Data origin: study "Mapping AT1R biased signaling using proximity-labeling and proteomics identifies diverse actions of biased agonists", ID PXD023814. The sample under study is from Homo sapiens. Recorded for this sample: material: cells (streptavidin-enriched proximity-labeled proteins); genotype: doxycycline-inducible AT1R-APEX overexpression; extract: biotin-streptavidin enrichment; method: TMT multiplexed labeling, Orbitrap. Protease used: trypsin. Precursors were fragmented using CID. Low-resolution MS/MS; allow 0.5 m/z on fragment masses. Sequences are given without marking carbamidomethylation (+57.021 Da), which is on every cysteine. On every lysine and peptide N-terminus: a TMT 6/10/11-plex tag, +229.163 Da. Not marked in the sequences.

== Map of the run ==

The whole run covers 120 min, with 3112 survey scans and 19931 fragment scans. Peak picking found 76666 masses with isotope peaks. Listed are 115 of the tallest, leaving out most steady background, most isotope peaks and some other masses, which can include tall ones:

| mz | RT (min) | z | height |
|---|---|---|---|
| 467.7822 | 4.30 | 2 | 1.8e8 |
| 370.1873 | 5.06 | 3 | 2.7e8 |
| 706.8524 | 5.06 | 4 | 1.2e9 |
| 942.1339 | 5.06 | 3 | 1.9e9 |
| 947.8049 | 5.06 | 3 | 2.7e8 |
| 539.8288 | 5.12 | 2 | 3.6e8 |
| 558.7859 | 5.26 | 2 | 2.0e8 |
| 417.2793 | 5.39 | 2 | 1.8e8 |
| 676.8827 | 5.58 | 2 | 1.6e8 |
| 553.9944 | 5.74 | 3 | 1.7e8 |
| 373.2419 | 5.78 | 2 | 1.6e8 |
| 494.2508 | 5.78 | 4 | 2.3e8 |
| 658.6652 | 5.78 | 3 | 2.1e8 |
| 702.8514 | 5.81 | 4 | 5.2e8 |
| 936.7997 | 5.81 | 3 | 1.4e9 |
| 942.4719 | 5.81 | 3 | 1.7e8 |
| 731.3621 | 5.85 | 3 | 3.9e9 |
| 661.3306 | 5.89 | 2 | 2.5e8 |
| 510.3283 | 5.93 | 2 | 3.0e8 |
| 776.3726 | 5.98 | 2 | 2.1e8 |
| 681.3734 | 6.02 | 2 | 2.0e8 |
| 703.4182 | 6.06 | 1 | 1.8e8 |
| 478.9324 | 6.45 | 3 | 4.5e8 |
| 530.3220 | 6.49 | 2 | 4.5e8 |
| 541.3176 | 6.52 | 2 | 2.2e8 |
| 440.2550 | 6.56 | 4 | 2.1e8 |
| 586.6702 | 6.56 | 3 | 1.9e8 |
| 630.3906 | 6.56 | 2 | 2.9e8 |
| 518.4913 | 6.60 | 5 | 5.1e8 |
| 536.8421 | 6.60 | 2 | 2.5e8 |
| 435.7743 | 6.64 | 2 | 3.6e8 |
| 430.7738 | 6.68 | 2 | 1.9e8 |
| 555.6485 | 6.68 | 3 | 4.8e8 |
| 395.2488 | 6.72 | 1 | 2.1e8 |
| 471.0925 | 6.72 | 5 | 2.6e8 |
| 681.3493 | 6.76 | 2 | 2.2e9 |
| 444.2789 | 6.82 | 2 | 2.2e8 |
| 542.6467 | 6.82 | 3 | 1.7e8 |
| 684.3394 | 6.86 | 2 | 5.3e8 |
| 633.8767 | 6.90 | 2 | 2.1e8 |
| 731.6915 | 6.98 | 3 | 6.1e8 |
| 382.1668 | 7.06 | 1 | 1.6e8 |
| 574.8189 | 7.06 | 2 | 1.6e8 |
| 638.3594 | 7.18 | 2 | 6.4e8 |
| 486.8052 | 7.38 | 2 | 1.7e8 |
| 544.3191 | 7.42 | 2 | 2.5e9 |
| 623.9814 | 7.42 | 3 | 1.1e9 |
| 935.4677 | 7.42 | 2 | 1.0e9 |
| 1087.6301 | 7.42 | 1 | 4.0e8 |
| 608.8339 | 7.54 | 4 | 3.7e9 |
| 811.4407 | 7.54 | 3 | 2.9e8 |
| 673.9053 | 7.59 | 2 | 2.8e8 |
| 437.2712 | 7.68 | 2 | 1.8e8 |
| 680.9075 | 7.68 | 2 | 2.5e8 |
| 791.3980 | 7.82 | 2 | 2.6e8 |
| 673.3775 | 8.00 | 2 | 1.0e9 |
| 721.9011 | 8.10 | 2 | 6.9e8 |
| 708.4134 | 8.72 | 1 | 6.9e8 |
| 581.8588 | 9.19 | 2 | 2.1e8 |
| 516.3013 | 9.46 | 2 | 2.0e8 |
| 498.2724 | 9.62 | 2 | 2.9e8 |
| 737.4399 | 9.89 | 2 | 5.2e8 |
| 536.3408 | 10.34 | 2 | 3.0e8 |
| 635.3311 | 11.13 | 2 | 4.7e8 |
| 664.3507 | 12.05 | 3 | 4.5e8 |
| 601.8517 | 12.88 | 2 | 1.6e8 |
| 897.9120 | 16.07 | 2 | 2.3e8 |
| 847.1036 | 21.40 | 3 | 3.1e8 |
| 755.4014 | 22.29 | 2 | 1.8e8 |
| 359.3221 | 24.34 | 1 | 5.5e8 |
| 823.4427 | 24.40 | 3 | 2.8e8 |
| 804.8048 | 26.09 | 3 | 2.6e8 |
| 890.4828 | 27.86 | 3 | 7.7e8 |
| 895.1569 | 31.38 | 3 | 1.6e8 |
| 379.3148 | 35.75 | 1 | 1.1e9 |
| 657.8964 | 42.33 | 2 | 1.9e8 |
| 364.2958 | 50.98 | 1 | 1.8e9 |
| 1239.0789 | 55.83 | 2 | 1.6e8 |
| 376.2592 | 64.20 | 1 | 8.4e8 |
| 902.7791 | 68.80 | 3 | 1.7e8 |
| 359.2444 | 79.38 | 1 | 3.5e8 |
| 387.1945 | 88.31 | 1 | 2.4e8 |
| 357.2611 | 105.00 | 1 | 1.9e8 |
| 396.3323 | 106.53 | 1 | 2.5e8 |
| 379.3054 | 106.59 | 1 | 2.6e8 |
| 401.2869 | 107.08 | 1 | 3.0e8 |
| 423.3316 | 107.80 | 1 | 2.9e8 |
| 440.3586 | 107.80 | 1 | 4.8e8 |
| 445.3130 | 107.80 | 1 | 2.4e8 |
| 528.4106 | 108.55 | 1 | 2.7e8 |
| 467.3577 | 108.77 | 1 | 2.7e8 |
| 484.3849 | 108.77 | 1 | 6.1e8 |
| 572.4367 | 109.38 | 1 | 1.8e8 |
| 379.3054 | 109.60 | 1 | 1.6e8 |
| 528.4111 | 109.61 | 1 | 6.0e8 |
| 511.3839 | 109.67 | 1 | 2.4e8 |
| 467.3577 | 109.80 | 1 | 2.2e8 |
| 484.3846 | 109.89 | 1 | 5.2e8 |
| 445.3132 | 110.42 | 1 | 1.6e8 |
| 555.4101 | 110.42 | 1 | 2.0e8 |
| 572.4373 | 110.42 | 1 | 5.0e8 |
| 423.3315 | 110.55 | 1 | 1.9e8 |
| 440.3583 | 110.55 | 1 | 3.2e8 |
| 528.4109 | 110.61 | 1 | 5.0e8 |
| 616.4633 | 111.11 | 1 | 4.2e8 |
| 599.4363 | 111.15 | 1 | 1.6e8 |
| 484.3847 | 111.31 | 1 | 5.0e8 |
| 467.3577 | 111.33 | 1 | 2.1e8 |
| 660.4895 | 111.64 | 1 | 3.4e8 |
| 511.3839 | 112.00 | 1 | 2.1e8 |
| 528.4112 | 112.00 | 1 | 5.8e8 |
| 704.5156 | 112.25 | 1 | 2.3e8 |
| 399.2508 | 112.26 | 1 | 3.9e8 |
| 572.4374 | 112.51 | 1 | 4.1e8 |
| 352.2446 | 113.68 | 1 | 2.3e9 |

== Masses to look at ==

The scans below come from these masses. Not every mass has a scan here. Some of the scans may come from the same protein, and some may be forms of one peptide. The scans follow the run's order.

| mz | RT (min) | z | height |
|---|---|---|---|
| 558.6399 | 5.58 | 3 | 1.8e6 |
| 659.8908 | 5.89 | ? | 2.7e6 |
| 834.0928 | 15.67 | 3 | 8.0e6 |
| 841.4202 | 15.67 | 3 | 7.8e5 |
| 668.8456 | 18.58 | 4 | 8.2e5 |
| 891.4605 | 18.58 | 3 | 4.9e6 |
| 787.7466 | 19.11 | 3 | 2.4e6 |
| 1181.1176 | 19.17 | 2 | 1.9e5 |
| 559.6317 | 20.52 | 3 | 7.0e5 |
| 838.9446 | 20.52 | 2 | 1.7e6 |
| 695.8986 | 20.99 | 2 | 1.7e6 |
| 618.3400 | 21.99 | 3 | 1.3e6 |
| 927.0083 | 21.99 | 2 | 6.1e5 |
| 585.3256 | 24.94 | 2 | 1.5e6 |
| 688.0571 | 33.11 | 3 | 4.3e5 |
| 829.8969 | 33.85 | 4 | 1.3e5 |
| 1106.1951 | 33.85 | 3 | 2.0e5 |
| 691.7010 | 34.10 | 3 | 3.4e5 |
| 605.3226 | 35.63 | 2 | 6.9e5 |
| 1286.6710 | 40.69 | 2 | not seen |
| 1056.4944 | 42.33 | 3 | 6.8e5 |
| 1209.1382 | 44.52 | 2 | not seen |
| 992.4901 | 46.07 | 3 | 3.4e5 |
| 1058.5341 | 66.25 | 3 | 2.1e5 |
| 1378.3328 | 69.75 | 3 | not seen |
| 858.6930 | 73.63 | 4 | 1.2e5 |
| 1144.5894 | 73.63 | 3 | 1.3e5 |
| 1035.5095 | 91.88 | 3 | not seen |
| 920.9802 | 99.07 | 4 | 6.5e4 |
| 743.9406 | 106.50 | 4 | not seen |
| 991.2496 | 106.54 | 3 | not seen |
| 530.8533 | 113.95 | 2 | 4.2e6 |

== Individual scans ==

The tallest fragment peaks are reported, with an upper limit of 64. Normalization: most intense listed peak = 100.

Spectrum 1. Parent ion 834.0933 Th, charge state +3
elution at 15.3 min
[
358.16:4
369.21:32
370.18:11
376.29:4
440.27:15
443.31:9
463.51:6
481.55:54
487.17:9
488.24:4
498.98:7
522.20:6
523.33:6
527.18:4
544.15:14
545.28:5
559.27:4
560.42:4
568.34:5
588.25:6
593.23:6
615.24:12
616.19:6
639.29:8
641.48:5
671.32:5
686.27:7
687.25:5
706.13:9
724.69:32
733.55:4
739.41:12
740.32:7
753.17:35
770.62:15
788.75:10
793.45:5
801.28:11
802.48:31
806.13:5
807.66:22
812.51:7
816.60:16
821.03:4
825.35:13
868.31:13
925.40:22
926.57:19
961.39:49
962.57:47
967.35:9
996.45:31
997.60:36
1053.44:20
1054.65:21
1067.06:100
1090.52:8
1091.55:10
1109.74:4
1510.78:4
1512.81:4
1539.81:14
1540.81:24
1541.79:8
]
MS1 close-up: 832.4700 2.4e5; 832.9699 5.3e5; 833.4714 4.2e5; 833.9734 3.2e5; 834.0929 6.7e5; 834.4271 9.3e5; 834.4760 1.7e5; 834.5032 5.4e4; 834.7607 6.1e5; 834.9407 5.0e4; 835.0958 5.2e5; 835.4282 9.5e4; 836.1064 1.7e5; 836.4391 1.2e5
Ions assigned:
y3 369.21
y3 13C 370.18
y4 440.27
b3 443.31
y9++ 481.55
b4-H2O 522.20
y5 568.34
y6 639.29
b11++ 641.48
b12++ 706.13
y13++ 724.69
b6 739.41
b6 13C 740.32
y14++ 753.17
b13++ 770.62
y15++ 788.75
b7 925.40
y9 961.39
b17++ 967.35
b8 996.45
b9 1053.44
y10 1090.52
y21-H2O++ 1091.55
b13 1539.81
ID: AAAPQAWAGPMEEPPQAQAPPR, 0.99

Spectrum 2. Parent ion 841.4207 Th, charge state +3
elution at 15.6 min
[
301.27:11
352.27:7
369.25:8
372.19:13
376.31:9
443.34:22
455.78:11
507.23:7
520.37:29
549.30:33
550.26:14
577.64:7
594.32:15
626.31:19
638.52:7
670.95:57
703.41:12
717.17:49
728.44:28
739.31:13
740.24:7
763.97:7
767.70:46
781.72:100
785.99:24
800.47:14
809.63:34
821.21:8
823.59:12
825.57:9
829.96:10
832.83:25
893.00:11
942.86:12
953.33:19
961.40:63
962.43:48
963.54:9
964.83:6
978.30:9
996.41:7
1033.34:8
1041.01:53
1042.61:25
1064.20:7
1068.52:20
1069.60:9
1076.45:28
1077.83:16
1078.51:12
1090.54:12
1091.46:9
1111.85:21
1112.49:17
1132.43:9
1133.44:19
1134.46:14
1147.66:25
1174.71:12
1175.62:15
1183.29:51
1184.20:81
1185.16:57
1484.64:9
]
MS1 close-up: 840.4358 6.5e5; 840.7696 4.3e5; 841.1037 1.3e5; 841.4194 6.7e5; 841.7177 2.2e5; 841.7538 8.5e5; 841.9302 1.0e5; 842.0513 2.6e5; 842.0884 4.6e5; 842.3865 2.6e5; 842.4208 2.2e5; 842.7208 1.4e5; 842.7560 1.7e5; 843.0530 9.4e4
Ions assigned:
b1 301.27
y3-NH3 352.27
y3 369.25
b2 372.19
b3 443.34
b12++ 717.17
b6 739.31
b6 13C 740.24
y14++ 763.97
y7 767.70
b13++ 781.72
b14-H2O++ 821.21
b14++ 829.96
b16++ 942.86
y9 961.40
y9 13C 962.43
b17++ 978.30
b8 996.41
b19-H2O++ 1068.52
y20++ 1076.45
b19++ 1077.83
y10 1090.54
y10 13C 1091.46
y21++ 1111.85
b21++ 1174.71
ID: AAAPQAWAGPMEEPPQAQAPPR with a sodium ion in place of a proton (+21.982 Da); the site is not settled, 0.40

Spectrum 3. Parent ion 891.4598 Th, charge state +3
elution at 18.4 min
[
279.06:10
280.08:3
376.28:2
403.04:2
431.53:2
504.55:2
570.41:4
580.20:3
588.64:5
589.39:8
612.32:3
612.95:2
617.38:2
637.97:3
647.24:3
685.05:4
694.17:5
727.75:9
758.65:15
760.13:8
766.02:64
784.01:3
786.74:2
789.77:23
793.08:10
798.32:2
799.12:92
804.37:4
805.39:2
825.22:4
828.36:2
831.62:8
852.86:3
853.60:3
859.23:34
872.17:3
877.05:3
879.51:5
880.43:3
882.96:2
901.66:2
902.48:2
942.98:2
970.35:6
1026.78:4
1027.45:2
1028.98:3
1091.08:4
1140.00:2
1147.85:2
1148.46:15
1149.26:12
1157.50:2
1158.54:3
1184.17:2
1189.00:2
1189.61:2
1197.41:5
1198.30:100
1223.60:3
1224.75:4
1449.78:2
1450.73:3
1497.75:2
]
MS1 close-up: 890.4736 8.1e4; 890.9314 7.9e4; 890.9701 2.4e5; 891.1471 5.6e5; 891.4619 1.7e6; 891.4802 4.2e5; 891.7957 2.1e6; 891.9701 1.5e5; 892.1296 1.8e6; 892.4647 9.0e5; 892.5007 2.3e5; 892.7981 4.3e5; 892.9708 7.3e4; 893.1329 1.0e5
Ions assigned:
y2 279.06
b3 570.41
b12++ 694.17
b19+++ 727.75
b13++ 758.65
b20+++ 766.02
b21-H2O+++ or b21-NH3+++ 793.08
b21+++ 799.12
b5 804.37
b5 13C 805.39
b18++ 1026.78
b20++ 1148.46
y10 1157.50
b10-H2O 1158.54
ID: VIQPHGGGSNPLEGTQHLQDVPY, 0.90

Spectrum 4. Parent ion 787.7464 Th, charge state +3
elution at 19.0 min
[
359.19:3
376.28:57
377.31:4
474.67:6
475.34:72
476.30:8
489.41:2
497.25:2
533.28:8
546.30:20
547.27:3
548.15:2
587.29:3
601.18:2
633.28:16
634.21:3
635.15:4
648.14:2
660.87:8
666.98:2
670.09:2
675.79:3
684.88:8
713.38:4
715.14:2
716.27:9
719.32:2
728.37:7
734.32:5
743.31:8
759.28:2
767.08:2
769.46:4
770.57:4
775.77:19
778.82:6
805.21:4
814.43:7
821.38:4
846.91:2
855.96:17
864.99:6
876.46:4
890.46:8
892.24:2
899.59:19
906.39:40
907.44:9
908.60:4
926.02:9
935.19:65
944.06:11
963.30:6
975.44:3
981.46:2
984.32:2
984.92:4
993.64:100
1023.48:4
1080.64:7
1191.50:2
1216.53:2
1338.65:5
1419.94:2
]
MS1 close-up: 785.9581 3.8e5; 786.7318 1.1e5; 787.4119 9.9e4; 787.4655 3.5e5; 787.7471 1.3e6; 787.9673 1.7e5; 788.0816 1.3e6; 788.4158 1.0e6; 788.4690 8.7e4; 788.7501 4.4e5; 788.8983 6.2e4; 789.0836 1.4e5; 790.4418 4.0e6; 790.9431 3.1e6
Ions assigned:
y1 376.28
y1 13C 377.31
y2 475.34
y2 13C 476.30
b3 533.28
y3 546.30
y3 13C 547.27
b9-H2O++ 587.29
y4 633.28
y4 13C 634.21
b10-H2O++ 660.87
y11++ 684.88
b11++ 713.38
y12++ 728.37
b5 743.31
b13++ 814.43
y6 821.38
b14-H2O++ 855.96
b14++ 864.99
b15-H2O++ 899.59
b6 906.39
b6 13C 907.44
b16-H2O++ 935.19
b16++ 944.06
b7-H2O 975.44
b17++ 993.64
y8 1023.48
b9 1191.50
b10 1338.65
ID: ESSPLYSPTFSDSTSAVK, 0.99

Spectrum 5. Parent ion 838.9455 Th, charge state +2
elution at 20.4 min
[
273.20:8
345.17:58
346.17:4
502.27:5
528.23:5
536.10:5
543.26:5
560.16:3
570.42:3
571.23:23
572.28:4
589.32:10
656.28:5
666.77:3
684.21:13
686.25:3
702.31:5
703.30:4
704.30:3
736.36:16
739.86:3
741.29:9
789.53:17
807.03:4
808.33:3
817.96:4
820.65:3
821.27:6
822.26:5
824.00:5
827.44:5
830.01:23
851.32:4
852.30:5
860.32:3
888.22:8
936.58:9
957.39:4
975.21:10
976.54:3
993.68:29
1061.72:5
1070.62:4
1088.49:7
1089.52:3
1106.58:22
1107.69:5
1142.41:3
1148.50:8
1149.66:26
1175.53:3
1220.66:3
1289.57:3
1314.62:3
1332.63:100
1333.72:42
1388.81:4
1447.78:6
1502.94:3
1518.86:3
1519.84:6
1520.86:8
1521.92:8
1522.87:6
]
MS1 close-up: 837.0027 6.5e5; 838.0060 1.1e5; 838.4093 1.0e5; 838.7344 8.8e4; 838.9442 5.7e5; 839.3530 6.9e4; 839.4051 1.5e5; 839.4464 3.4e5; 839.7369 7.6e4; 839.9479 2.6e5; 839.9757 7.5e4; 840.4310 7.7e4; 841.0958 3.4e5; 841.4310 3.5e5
Ions assigned:
b1 345.17
y6 502.27
a3 543.26
b3 571.23
y7 589.32
a4 656.28
y14++ 666.77
b4 684.21
y8 702.31
b5 741.29
y9 789.53
precursor-H2O++ 830.01
a6 860.32
b6 888.22
y10 936.58
b7-H2O 957.39
b7 975.21
y11-NH3 976.54
y11 993.68
b8-H2O 1070.62
y12 1106.58
y12 13C 1107.69
b9 1175.53
b11 1289.57
y14-H2O 1314.62
y14 1332.63
y14 13C 1333.72
b12 1388.81
ID: DPELGFSISGGVGGR, 0.99

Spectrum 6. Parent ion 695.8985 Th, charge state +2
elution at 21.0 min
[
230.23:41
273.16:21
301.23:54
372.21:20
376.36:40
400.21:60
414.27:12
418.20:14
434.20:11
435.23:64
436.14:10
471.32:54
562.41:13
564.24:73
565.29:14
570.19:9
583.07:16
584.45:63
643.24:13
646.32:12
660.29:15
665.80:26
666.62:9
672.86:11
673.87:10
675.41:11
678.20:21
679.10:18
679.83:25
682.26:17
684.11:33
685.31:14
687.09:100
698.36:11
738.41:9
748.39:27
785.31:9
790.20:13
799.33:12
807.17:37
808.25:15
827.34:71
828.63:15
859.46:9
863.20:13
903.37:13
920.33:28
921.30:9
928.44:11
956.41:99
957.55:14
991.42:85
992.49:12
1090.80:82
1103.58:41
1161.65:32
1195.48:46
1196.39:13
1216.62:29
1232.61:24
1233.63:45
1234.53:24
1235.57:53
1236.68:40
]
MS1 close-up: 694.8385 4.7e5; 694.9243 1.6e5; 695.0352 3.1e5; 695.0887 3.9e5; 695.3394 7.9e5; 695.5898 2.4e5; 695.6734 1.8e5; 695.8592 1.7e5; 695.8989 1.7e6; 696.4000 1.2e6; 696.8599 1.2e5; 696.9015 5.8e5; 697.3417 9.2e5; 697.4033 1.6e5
Ions assigned:
a1 273.16
b1 301.23
a2 372.21
b2 400.21
y3-NH3 418.20
y3 435.23
y3 13C 436.14
b3 471.32
y4 564.24
y4 13C 565.29
b4 584.45
precursor-H2O++ 687.09
b5 698.36
y6 807.17
y6 13C 808.25
b6 827.34
y7-NH3 903.37
y7 920.33
y7 13C 921.30
b7 956.41
b7 13C 957.55
y8 991.42
y8 13C 992.49
y9 1090.80
b8 1103.58
b9 1216.62
ID: AVALNEEFLR, 0.99

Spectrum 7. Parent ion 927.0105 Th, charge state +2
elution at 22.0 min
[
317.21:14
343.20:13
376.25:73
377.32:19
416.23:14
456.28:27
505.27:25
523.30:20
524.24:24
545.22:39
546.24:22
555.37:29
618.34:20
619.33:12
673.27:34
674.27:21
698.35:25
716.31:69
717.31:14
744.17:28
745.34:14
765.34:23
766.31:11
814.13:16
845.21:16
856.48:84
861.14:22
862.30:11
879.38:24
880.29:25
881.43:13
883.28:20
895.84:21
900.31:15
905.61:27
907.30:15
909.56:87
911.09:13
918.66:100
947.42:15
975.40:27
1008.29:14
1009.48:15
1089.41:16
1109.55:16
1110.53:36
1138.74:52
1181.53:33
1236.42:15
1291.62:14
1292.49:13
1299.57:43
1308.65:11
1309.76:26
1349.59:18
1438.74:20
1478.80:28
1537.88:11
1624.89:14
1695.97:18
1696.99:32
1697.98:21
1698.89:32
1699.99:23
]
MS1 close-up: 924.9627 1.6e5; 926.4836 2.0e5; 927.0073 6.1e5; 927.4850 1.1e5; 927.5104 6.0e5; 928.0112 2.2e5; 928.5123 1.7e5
Ions assigned:
b1 317.21
y1 376.25
y1 13C 377.32
b2 416.23
y2 505.27
b3 545.22
y7++ 555.37
y3 618.34
b4 673.27
a5 716.31
y4 765.34
y4 13C 766.31
y5 879.38
y7 1109.55
y9-NH3 1291.62
y9-NH3 13C 1292.49
y9 1308.65
ID: SVEQATENFLEK, 0.99

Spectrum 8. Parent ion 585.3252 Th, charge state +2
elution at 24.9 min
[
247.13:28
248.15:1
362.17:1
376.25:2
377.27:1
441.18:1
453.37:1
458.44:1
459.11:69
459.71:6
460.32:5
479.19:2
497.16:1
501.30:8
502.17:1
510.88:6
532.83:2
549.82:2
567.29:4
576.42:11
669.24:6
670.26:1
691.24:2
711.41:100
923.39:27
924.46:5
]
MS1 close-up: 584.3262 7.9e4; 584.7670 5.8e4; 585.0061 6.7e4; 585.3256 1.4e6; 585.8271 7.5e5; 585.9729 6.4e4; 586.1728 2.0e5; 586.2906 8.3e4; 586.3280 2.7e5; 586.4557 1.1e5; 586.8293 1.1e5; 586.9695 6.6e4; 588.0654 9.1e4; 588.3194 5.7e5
Ions assigned:
y2 247.13
y3 362.17
y4-H2O 441.18
y4 459.11
b3 501.30
b3 13C 502.17
precursor-H2O++ 576.42
y6 669.24
y6 13C 670.26
b5 711.41
b7 923.39
b7 13C 924.46
ID: VATPLPDPM, 0.99

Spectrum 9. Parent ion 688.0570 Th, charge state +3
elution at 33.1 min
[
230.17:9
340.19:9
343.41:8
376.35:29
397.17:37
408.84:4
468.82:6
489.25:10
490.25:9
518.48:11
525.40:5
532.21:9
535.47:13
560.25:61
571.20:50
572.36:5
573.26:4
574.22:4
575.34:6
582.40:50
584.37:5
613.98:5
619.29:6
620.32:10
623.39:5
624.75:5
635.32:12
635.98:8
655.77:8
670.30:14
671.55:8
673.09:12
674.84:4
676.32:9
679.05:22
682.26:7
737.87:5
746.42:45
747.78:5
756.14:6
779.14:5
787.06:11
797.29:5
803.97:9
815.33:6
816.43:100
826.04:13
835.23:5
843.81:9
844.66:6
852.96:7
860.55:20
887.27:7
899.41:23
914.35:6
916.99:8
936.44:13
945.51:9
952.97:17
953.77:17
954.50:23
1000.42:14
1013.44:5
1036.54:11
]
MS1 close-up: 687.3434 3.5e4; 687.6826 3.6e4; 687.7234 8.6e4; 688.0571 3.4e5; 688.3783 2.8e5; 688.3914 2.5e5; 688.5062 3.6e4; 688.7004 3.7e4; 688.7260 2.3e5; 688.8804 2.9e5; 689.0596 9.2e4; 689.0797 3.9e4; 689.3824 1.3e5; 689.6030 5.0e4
Ions assigned: no ion series assigned
ID: unidentified

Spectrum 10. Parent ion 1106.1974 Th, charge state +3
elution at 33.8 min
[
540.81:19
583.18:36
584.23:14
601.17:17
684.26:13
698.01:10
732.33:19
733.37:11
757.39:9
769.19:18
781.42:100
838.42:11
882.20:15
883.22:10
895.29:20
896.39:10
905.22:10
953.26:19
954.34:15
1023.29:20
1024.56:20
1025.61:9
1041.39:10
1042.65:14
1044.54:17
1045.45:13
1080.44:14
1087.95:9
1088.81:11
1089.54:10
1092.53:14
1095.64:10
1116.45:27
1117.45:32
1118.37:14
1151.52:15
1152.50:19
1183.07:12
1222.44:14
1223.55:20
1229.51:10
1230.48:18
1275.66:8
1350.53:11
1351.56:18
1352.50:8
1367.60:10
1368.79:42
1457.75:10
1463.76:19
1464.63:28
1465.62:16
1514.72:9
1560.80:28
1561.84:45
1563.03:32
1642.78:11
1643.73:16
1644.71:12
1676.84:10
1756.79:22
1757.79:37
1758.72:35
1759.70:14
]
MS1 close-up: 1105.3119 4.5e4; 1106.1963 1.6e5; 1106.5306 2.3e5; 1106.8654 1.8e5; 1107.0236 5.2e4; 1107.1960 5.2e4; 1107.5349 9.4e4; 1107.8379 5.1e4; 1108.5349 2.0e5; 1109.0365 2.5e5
Ions assigned:
y4 583.18
y4 13C 584.23
b3 601.17
y5 698.01
b4 732.33
b4 13C 733.37
y6 769.19
y7 882.20
y7 13C 883.22
b5 895.29
b5 13C 896.39
y8 953.26
b6 1023.29
b16++ 1044.54
b7 1080.44
y9 1116.45
b8 1151.52
b9 1222.44
y10 1229.51
b10 1350.53
b22++ 1367.60
y12 1463.76
y13 1560.80
b12 1642.78
b13 1756.79
ID: EIEMYQGAAQYENPPHIYALADNMYR, 0.99

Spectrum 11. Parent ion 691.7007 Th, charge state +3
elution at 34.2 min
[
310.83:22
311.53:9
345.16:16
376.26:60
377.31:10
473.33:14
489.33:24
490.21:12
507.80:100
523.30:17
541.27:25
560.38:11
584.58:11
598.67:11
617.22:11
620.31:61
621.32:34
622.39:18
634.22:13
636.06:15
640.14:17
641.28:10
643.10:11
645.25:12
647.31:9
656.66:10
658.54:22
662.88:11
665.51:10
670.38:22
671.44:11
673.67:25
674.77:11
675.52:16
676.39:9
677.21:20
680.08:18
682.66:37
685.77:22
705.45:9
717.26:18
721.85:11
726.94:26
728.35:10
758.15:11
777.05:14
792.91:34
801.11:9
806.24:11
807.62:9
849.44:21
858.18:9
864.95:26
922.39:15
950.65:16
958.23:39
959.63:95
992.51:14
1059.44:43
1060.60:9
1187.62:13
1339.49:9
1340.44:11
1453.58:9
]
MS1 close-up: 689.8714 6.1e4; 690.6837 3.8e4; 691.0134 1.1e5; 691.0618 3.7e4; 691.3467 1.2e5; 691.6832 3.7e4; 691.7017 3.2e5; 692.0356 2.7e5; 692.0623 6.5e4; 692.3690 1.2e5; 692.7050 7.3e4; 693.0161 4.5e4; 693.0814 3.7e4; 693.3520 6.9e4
Ions assigned: no ion series assigned
ID: none found

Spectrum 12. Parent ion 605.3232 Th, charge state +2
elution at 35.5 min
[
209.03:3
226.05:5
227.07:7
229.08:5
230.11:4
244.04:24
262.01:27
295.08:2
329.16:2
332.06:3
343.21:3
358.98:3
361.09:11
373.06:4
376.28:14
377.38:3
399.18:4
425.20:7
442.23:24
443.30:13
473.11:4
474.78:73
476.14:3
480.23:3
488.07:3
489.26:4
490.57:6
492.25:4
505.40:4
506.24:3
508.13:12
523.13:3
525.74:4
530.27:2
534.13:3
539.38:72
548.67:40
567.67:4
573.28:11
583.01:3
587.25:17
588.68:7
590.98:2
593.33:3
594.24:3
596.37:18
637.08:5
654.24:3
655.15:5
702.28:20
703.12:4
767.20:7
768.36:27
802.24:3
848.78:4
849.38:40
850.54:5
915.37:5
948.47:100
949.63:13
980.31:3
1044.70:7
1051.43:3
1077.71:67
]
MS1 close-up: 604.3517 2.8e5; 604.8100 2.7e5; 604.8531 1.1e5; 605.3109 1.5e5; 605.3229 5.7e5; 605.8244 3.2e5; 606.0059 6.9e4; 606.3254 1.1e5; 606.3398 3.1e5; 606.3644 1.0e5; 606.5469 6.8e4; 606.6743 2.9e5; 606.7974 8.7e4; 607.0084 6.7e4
Ions assigned:
y2-H2O 244.04
y2 262.01
b1 329.16
y3 361.09
b2 442.23
y4 508.13
b3 573.28
precursor-H2O++ 596.37
b4 702.28
b4 13C 703.12
y6 768.36
b5 849.38
b5 13C 850.54
b6 948.47
b6 13C 949.63
ID: VLMEFVEN, 0.99

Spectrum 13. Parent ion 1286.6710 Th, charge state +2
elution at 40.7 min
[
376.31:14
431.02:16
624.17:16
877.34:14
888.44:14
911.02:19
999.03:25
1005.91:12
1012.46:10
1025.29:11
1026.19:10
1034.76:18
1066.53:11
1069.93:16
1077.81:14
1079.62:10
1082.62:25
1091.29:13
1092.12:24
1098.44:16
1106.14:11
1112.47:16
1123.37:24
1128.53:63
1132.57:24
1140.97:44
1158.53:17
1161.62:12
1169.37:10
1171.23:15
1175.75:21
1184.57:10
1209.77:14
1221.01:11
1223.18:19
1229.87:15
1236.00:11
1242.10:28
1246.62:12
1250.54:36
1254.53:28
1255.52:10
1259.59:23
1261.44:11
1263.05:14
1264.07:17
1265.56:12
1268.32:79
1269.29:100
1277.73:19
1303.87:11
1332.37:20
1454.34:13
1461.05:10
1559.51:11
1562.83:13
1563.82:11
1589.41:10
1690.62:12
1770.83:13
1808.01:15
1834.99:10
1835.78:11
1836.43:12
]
Ions assigned:
y1 376.31
b4 624.17
y6 877.34
b9-H2O or y18++ 1079.62
y19++ 1128.53
y13 1690.62
b15 1808.01
y15 1834.99
ID: SPPLIGSESAYESFLSADDK via the M+1 peak, 0.60

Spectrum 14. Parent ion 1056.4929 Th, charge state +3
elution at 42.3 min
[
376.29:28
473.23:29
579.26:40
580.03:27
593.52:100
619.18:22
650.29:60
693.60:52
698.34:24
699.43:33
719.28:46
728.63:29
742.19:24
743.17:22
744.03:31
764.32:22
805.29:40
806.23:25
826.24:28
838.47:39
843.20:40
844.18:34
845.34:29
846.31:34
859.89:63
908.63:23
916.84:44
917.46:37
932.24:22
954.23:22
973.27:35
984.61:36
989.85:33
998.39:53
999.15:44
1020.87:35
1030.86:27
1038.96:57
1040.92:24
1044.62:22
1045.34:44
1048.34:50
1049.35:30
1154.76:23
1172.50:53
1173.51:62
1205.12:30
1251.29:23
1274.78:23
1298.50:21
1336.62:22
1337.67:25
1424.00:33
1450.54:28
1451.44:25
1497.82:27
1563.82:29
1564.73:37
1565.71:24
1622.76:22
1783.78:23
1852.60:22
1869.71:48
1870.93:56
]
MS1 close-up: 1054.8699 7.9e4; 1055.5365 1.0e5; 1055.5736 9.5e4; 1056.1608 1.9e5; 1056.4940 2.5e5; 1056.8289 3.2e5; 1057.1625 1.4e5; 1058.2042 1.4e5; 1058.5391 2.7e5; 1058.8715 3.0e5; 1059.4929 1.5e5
Ions assigned:
y4 579.26
b8++ 593.52
b3 619.18
b9++ 650.29
b10++ 693.60
y5 742.19
b5 805.29
b5 13C 806.23
y6-NH3 826.24
y6 843.20
b13++ 859.89
b14++ 916.84
y7-H2O 954.23
b15++ 998.39
b7 1048.34
b7 13C 1049.35
y9 1172.50
y21++ 1274.78
b9 1298.50
b22++ 1424.00
y12 1564.73
y12 13C 1565.71
y15-NH3 1852.60
y15 1869.71
ID: LFEGENEHLSSMN(+0.98)NYLSETYQEFR, 0.40; alternatively LFEGENEHLSSMNN(+0.98)YLSETYQEFR, 0.35; alternatively LFEGENEHLSSMNNYLSETYQ(+0.98)EFR, 0.10
The fragments leave the site open.

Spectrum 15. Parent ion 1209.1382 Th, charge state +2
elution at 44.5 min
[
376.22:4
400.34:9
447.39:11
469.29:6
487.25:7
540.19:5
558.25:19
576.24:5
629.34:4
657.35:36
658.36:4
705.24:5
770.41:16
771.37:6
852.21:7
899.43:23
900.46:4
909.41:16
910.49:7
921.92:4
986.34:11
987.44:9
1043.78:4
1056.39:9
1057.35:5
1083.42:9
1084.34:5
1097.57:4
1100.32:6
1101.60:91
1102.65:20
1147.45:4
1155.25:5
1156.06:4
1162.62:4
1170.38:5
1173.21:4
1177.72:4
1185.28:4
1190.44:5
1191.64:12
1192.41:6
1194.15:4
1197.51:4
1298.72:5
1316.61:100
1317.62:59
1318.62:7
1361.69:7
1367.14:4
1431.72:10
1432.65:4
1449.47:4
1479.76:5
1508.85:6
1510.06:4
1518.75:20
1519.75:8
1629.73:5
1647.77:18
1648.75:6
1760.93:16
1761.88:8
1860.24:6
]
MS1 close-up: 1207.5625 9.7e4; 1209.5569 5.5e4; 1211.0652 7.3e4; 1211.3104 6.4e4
Ions assigned:
y1 376.22
b2 400.34
y2 447.39
b3-H2O 469.29
b3 487.25
b4-H2O 540.19
b4 558.25
y3 576.24
a5 629.34
b5 657.35
b5 13C 658.36
y4 705.24
b6 770.41
b6 13C 771.37
y5 852.21
b7 899.43
b7 13C 900.46
y6 909.41
y6 13C 910.49
b8 986.34
b8 13C 987.44
y7 1056.39
y7 13C 1057.35
b9-H2O 1083.42
b9-H2O 13C 1084.34
b9 1101.60
b9 13C 1102.65
y9-H2O 1298.72
y9 1316.61
y9 13C 1317.62
b11 1361.69
y10 1431.72
y10 13C 1432.65
b12 1508.85
y11 1518.75
y11 13C 1519.75
y12-H2O 1629.73
y12 1647.77
y12 13C 1648.75
y13 1760.93
y13 13C 1761.88
ID: AVSAVLESDPYFGFEEAK, 0.99

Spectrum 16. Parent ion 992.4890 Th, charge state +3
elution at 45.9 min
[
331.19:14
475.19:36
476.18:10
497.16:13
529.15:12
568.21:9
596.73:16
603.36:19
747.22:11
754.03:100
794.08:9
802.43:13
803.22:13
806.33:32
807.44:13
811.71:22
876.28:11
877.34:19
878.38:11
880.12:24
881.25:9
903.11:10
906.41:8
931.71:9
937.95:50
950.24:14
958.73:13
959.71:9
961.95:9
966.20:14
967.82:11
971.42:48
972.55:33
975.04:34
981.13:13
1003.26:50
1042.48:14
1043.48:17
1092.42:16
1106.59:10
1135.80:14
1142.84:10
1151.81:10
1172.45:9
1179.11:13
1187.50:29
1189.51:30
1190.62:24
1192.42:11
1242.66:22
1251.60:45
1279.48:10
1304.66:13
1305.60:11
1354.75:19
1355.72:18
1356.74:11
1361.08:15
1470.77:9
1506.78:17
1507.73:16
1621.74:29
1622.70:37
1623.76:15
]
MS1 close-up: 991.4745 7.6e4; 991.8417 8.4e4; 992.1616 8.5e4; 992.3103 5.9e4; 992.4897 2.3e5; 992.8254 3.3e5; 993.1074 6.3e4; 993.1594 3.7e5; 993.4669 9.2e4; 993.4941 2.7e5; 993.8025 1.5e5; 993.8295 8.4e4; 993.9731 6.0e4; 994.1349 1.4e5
Ions assigned:
b1 331.19
y4 475.19
y4 13C 476.18
y5 603.36
b12++ 754.03
b13-H2O++ 802.43
b13++ 811.71
y9 971.42
y9 13C 972.55
b17++ 1003.26
y10 or b18-H2O++ 1042.48
b20++ 1151.81
b9 1192.42
b10 1279.48
y13 1354.75
y13 13C 1355.72
b12 1506.78
b12 13C 1507.73
b13 1621.74
ID: TPSTMENDSSNLDPSQAPSLAQPLVF, 0.90

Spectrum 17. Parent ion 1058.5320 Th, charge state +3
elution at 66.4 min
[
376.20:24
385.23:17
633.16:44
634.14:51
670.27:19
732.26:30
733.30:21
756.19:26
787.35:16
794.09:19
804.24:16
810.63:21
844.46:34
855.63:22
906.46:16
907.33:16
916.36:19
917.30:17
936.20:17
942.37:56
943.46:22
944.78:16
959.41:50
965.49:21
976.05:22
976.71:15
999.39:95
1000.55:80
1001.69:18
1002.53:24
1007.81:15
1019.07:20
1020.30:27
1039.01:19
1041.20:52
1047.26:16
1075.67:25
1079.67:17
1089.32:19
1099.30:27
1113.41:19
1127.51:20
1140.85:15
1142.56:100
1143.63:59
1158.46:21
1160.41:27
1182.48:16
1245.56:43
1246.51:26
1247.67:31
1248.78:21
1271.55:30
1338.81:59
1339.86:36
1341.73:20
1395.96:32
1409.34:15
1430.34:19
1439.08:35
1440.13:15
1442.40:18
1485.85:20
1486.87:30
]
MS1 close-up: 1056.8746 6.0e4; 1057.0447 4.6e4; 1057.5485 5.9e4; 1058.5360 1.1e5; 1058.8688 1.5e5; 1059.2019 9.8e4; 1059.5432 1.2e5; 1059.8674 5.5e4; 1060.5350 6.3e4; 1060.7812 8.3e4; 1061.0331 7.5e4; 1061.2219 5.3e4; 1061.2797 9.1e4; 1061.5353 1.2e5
Ions assigned:
y4 385.23
b4 or b10++ 670.27
y7 756.19
b14-H2O++ 906.46
y9 942.37
y9 13C 943.46
y10 999.39
b16++ 1039.01
b8 1142.56
b8 13C 1143.63
y12 1245.56
y12 13C 1246.51
b22++ 1338.81
b24++ 1439.08
b11 1485.85
ID: VLDINDNEPVFTQDVFVGSVEELSAAH, 0.90

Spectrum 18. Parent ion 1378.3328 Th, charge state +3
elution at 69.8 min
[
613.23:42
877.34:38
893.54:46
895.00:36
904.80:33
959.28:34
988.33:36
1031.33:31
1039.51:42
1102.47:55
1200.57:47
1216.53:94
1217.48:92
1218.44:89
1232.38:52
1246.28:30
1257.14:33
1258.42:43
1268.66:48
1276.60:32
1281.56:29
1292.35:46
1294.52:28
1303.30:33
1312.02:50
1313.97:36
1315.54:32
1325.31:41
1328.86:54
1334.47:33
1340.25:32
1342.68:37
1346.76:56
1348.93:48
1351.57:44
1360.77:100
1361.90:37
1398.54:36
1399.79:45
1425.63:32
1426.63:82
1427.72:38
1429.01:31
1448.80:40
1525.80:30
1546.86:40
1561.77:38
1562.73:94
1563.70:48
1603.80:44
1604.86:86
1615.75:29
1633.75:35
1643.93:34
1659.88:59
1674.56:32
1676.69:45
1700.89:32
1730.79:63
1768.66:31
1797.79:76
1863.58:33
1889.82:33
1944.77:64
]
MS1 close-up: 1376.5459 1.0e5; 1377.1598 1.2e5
Ions assigned:
y8 1031.33
y9 1102.47
y10 1216.53
y11 1315.54
b11 1426.63
b11 13C 1427.72
y13 1561.77
b26++ 1615.75
y14 1674.56
ID: LEVLSQGQDNLSWNEIQNCIDMVNAQIQEENDR via the M+1 peak, 0.40; alternatively LEVLSQGQDN(+0.98)LSWNEIQNCIDMVNAQIQEENDR, 0.10; alternatively LEVLSQGQDNLSWNEIQN(+0.98)CIDMVNAQIQEENDR, 0.10; alternatively LEVLSQGQ(+0.98)DNLSWNEIQNCIDMVNAQIQEENDR, 0.10
Either deamidation, or the instrument picked a heavier isotope.

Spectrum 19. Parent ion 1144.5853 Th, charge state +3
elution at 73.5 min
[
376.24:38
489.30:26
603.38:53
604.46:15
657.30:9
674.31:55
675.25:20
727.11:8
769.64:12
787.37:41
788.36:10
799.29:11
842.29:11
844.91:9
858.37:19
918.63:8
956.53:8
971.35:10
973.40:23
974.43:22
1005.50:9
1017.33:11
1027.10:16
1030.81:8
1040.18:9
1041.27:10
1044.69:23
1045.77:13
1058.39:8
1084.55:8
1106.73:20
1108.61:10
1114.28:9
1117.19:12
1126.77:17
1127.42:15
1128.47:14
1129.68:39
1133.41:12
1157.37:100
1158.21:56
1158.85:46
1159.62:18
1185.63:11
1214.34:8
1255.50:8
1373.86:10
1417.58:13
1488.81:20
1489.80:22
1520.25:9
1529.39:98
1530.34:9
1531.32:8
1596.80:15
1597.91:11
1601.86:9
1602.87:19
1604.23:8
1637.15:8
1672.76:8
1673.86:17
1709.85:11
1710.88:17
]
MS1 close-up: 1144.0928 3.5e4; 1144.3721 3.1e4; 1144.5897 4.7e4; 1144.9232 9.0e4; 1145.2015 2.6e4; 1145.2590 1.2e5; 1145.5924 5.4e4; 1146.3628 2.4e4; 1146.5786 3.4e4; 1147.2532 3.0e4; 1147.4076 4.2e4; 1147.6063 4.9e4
Ions assigned:
y1 376.24
y2 489.30
y3 603.38
y3 13C 604.46
y4-NH3 657.30
y4 674.31
y4 13C 675.25
b5 727.11
y5 787.37
y5 13C 788.36
b6 842.29
y6 858.37
y15++ 918.63
y7-NH3 956.53
b7 971.35
y7 973.40
y8 1044.69
y8 13C 1045.77
b8 1058.39
b9 1157.37
b9 13C 1158.21
b20-H2O++ 1185.63
y11 1373.86
y12 or y26++ 1488.81
b13 1596.80
b13 13C 1597.91
b14 1709.85
ID: EPVGDDESVPENVLSFDDLTADALANLK, 0.99

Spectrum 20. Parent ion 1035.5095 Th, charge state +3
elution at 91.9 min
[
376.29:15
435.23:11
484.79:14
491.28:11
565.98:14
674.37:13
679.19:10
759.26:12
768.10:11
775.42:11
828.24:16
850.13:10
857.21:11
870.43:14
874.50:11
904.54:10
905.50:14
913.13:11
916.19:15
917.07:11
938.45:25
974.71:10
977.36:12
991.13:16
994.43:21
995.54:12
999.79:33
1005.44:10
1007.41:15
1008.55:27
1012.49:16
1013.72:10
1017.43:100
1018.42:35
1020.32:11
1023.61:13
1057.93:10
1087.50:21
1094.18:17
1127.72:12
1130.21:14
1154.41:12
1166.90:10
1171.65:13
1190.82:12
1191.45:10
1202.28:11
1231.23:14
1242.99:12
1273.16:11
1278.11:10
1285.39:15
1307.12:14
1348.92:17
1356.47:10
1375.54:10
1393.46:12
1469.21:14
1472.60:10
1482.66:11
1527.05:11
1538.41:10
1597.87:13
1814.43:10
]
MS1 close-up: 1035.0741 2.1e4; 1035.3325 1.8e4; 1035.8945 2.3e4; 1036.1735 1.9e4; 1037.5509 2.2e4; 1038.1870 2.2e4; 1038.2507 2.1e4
Ions assigned:
y24++ 1242.99
ID: MEELSQALASSFSVSQDLN(+0.98)STAAPHPR via the M+1 peak, 0.25; alternatively MEELSQALASSFSVSQDLNSTAAPHPR via the M+2 peak, 0.15; alternatively YEKEFGDGSDENEMEEHELK via the M+2 peak, 0.05

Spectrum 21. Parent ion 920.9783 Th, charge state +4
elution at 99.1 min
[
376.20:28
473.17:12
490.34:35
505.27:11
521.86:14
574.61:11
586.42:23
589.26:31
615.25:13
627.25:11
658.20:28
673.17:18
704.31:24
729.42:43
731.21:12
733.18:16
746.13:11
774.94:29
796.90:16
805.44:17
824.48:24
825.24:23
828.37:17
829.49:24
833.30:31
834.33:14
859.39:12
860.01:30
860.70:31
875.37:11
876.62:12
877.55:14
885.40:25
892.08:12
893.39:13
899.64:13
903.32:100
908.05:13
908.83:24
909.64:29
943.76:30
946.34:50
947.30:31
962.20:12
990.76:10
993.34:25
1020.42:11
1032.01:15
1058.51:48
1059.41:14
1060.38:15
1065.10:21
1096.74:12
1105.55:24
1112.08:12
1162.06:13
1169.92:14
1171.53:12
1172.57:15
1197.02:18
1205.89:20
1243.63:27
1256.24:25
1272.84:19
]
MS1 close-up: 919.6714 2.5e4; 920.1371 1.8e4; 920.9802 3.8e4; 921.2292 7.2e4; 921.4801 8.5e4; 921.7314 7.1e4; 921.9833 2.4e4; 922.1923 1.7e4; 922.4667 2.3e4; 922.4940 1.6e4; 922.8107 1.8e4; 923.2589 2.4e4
Ions assigned:
y1 376.20
y2-NH3 473.17
y2 490.34
y3 589.26
b4 658.20
y4 704.31
b5 729.42
y11++ or y18+++ 774.94
y12++ 824.48
b6 828.37
y5 833.30
y5 13C 834.33
y13++ 860.01
y6 946.34
y6 13C 947.30
b8 1058.51
b9 1171.53
ID: VLTDAVDDITSIDDFLAVSENHILEDVNK and a sodium ion in place of a proton (+21.982 Da), position not fixed by the fragments, 0.90

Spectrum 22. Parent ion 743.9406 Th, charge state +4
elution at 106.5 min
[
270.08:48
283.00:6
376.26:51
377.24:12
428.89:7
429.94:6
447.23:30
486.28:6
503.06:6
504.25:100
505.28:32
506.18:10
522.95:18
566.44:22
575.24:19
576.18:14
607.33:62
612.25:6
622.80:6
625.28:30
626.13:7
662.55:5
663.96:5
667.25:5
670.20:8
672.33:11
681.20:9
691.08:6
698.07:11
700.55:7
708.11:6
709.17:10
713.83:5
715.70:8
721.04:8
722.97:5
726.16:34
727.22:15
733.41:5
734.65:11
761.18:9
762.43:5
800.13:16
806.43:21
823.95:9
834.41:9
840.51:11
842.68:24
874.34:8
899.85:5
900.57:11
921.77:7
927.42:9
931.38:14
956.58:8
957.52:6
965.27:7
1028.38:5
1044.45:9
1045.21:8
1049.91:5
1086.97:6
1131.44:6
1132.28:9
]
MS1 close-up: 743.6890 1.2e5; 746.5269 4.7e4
Ions assigned:
y1 376.26
y1 13C 377.24
y2 447.23
y3-H2O 486.28
y3 504.25
y3 13C 505.28
b8++ 522.95
b9++ 566.44
y4 575.24
y11++ 672.33
b12++ 721.04
b5 761.18
b15-H2O++ 834.41
b6 874.34
b16++ 899.85
b7 931.38
b17++ 956.58
b8 1044.45
y19++ 1049.91
b9 1131.44
ID: GTLMELGISPIVTSGLIMQLLAGAK via the M+1 peak, 0.90

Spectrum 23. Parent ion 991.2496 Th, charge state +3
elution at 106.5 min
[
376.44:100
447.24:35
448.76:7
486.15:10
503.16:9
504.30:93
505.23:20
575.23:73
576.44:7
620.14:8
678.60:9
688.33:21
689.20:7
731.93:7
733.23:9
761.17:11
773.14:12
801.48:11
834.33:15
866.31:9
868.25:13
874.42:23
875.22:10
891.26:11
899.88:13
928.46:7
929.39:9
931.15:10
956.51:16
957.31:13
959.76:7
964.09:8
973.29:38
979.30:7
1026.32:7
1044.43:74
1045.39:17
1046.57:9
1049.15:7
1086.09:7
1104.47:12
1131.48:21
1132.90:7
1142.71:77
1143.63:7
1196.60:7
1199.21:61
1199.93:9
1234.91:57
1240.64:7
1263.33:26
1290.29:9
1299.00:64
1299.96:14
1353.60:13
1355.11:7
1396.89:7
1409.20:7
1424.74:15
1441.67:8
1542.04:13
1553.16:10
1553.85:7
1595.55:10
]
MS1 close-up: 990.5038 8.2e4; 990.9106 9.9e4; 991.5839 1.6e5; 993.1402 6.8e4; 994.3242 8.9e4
Ions assigned:
y1 376.44
y2 447.24
y3-H2O 486.15
y3 504.30
y3 13C 505.23
y4 575.23
y5 688.33
y5 13C 689.20
b5 761.17
y6 801.48
b15-H2O++ 834.33
b6 874.42
b6 13C 875.22
b16++ 899.88
y7 929.39
b17++ 956.51
b8 1044.43
b8 13C 1045.39
b19++ 1086.09
b9 1131.48
b20++ 1142.71
b21++ 1199.21
b22++ 1234.91
b23++ 1263.33
b24++ 1299.00
b13 1542.04
ID: GTLMELGISPIVTSGLIMQLLAGAK, 0.99

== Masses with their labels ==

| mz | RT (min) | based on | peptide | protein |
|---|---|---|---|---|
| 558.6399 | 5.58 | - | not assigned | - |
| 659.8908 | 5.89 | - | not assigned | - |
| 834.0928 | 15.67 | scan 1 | AAAPQAWAGPMEEPPQAQAPPR | DBN1 |
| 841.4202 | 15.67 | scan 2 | AAAPQAWAGPMEEPPQAQAPPR plus a sodium ion in place of a proton (+21.982 Da), site not determined (only a guess) | DBN1, if the peptide is right |
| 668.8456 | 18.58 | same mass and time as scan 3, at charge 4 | VIQPHGGGSNPLEGTQHLQDVPY | DSG2 |
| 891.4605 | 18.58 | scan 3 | VIQPHGGGSNPLEGTQHLQDVPY | DSG2 |
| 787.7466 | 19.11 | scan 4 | ESSPLYSPTFSDSTSAVK | MAP1B |
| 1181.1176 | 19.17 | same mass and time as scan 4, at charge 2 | ESSPLYSPTFSDSTSAVK | MAP1B |
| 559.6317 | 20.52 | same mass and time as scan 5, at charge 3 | DPELGFSISGGVGGR | ERBIN |
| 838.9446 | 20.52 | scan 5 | DPELGFSISGGVGGR | ERBIN |
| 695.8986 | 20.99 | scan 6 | AVALNEEFLR | DSG2 |
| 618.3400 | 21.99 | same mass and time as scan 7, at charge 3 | SVEQATENFLEK | CTNNA1 |
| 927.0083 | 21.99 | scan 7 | SVEQATENFLEK | CTNNA1 |
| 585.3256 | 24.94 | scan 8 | VATPLPDPM | DSG2 |
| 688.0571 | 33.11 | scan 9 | not assigned | - |
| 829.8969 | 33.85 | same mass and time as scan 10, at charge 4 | EIEMYQGAAQYENPPHIYALADNMYR | MYO1E |
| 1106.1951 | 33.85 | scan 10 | EIEMYQGAAQYENPPHIYALADNMYR | MYO1E |
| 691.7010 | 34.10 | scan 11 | not assigned | - |
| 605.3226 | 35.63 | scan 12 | VLMEFVEN | SLC44A1 |
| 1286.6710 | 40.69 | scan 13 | SPPLIGSESAYESFLSADDK via the M+1 peak (uncertain) | MAP1B, if the peptide is right |
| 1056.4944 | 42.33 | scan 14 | LFEGENEHLSSMN(+0.98)NYLSETYQEFR (site uncertain) | IQGAP2 |
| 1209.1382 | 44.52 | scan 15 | AVSAVLESDPYFGFEEAK | PANK4 |
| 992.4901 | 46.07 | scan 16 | TPSTMENDSSNLDPSQAPSLAQPLVF | UBAP2L |
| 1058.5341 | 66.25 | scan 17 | VLDINDNEPVFTQDVFVGSVEELSAAH | DSG2 |
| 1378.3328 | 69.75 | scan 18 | LEVLSQGQDNLSWNEIQNCIDMVNAQIQEENDR via the M+1 peak (only a guess) | IQGAP2, if the peptide is right |
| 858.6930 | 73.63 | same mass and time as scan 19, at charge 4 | EPVGDDESVPENVLSFDDLTADALANLK | SARS1 |
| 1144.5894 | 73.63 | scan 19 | EPVGDDESVPENVLSFDDLTADALANLK | SARS1 |
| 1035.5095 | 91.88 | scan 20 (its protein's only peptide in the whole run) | MEELSQALASSFSVSQDLN(+0.98)STAAPHPR via the M+1 peak (only a guess) | SNUPN, if the peptide is right (rests on one peptide) |
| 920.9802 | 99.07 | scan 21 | VLTDAVDDITSIDDFLAVSENHILEDVNK plus a sodium ion in place of a proton (+21.982 Da), site not determined | CTNNA1 |
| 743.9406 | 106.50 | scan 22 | GTLMELGISPIVTSGLIMQLLAGAK via the M+1 peak | SEC61A1 (or a close relative) |
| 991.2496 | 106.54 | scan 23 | GTLMELGISPIVTSGLIMQLLAGAK | SEC61A1 (or a close relative) |
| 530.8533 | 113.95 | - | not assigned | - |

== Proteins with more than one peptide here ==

- Scans 3, 6, 8 and 17: 4 peptides of Desmoglein-2 (DSG2, Q14126). These scans cover residues 149-175, 764-773, 920-928 and 991-1013 of its 1118 residues.
- Scans 7 and 21: 2 peptides of Catenin alpha-1 (CTNNA1, P35221). These scans cover residues 64-75 and 497-525 of its 906 residues.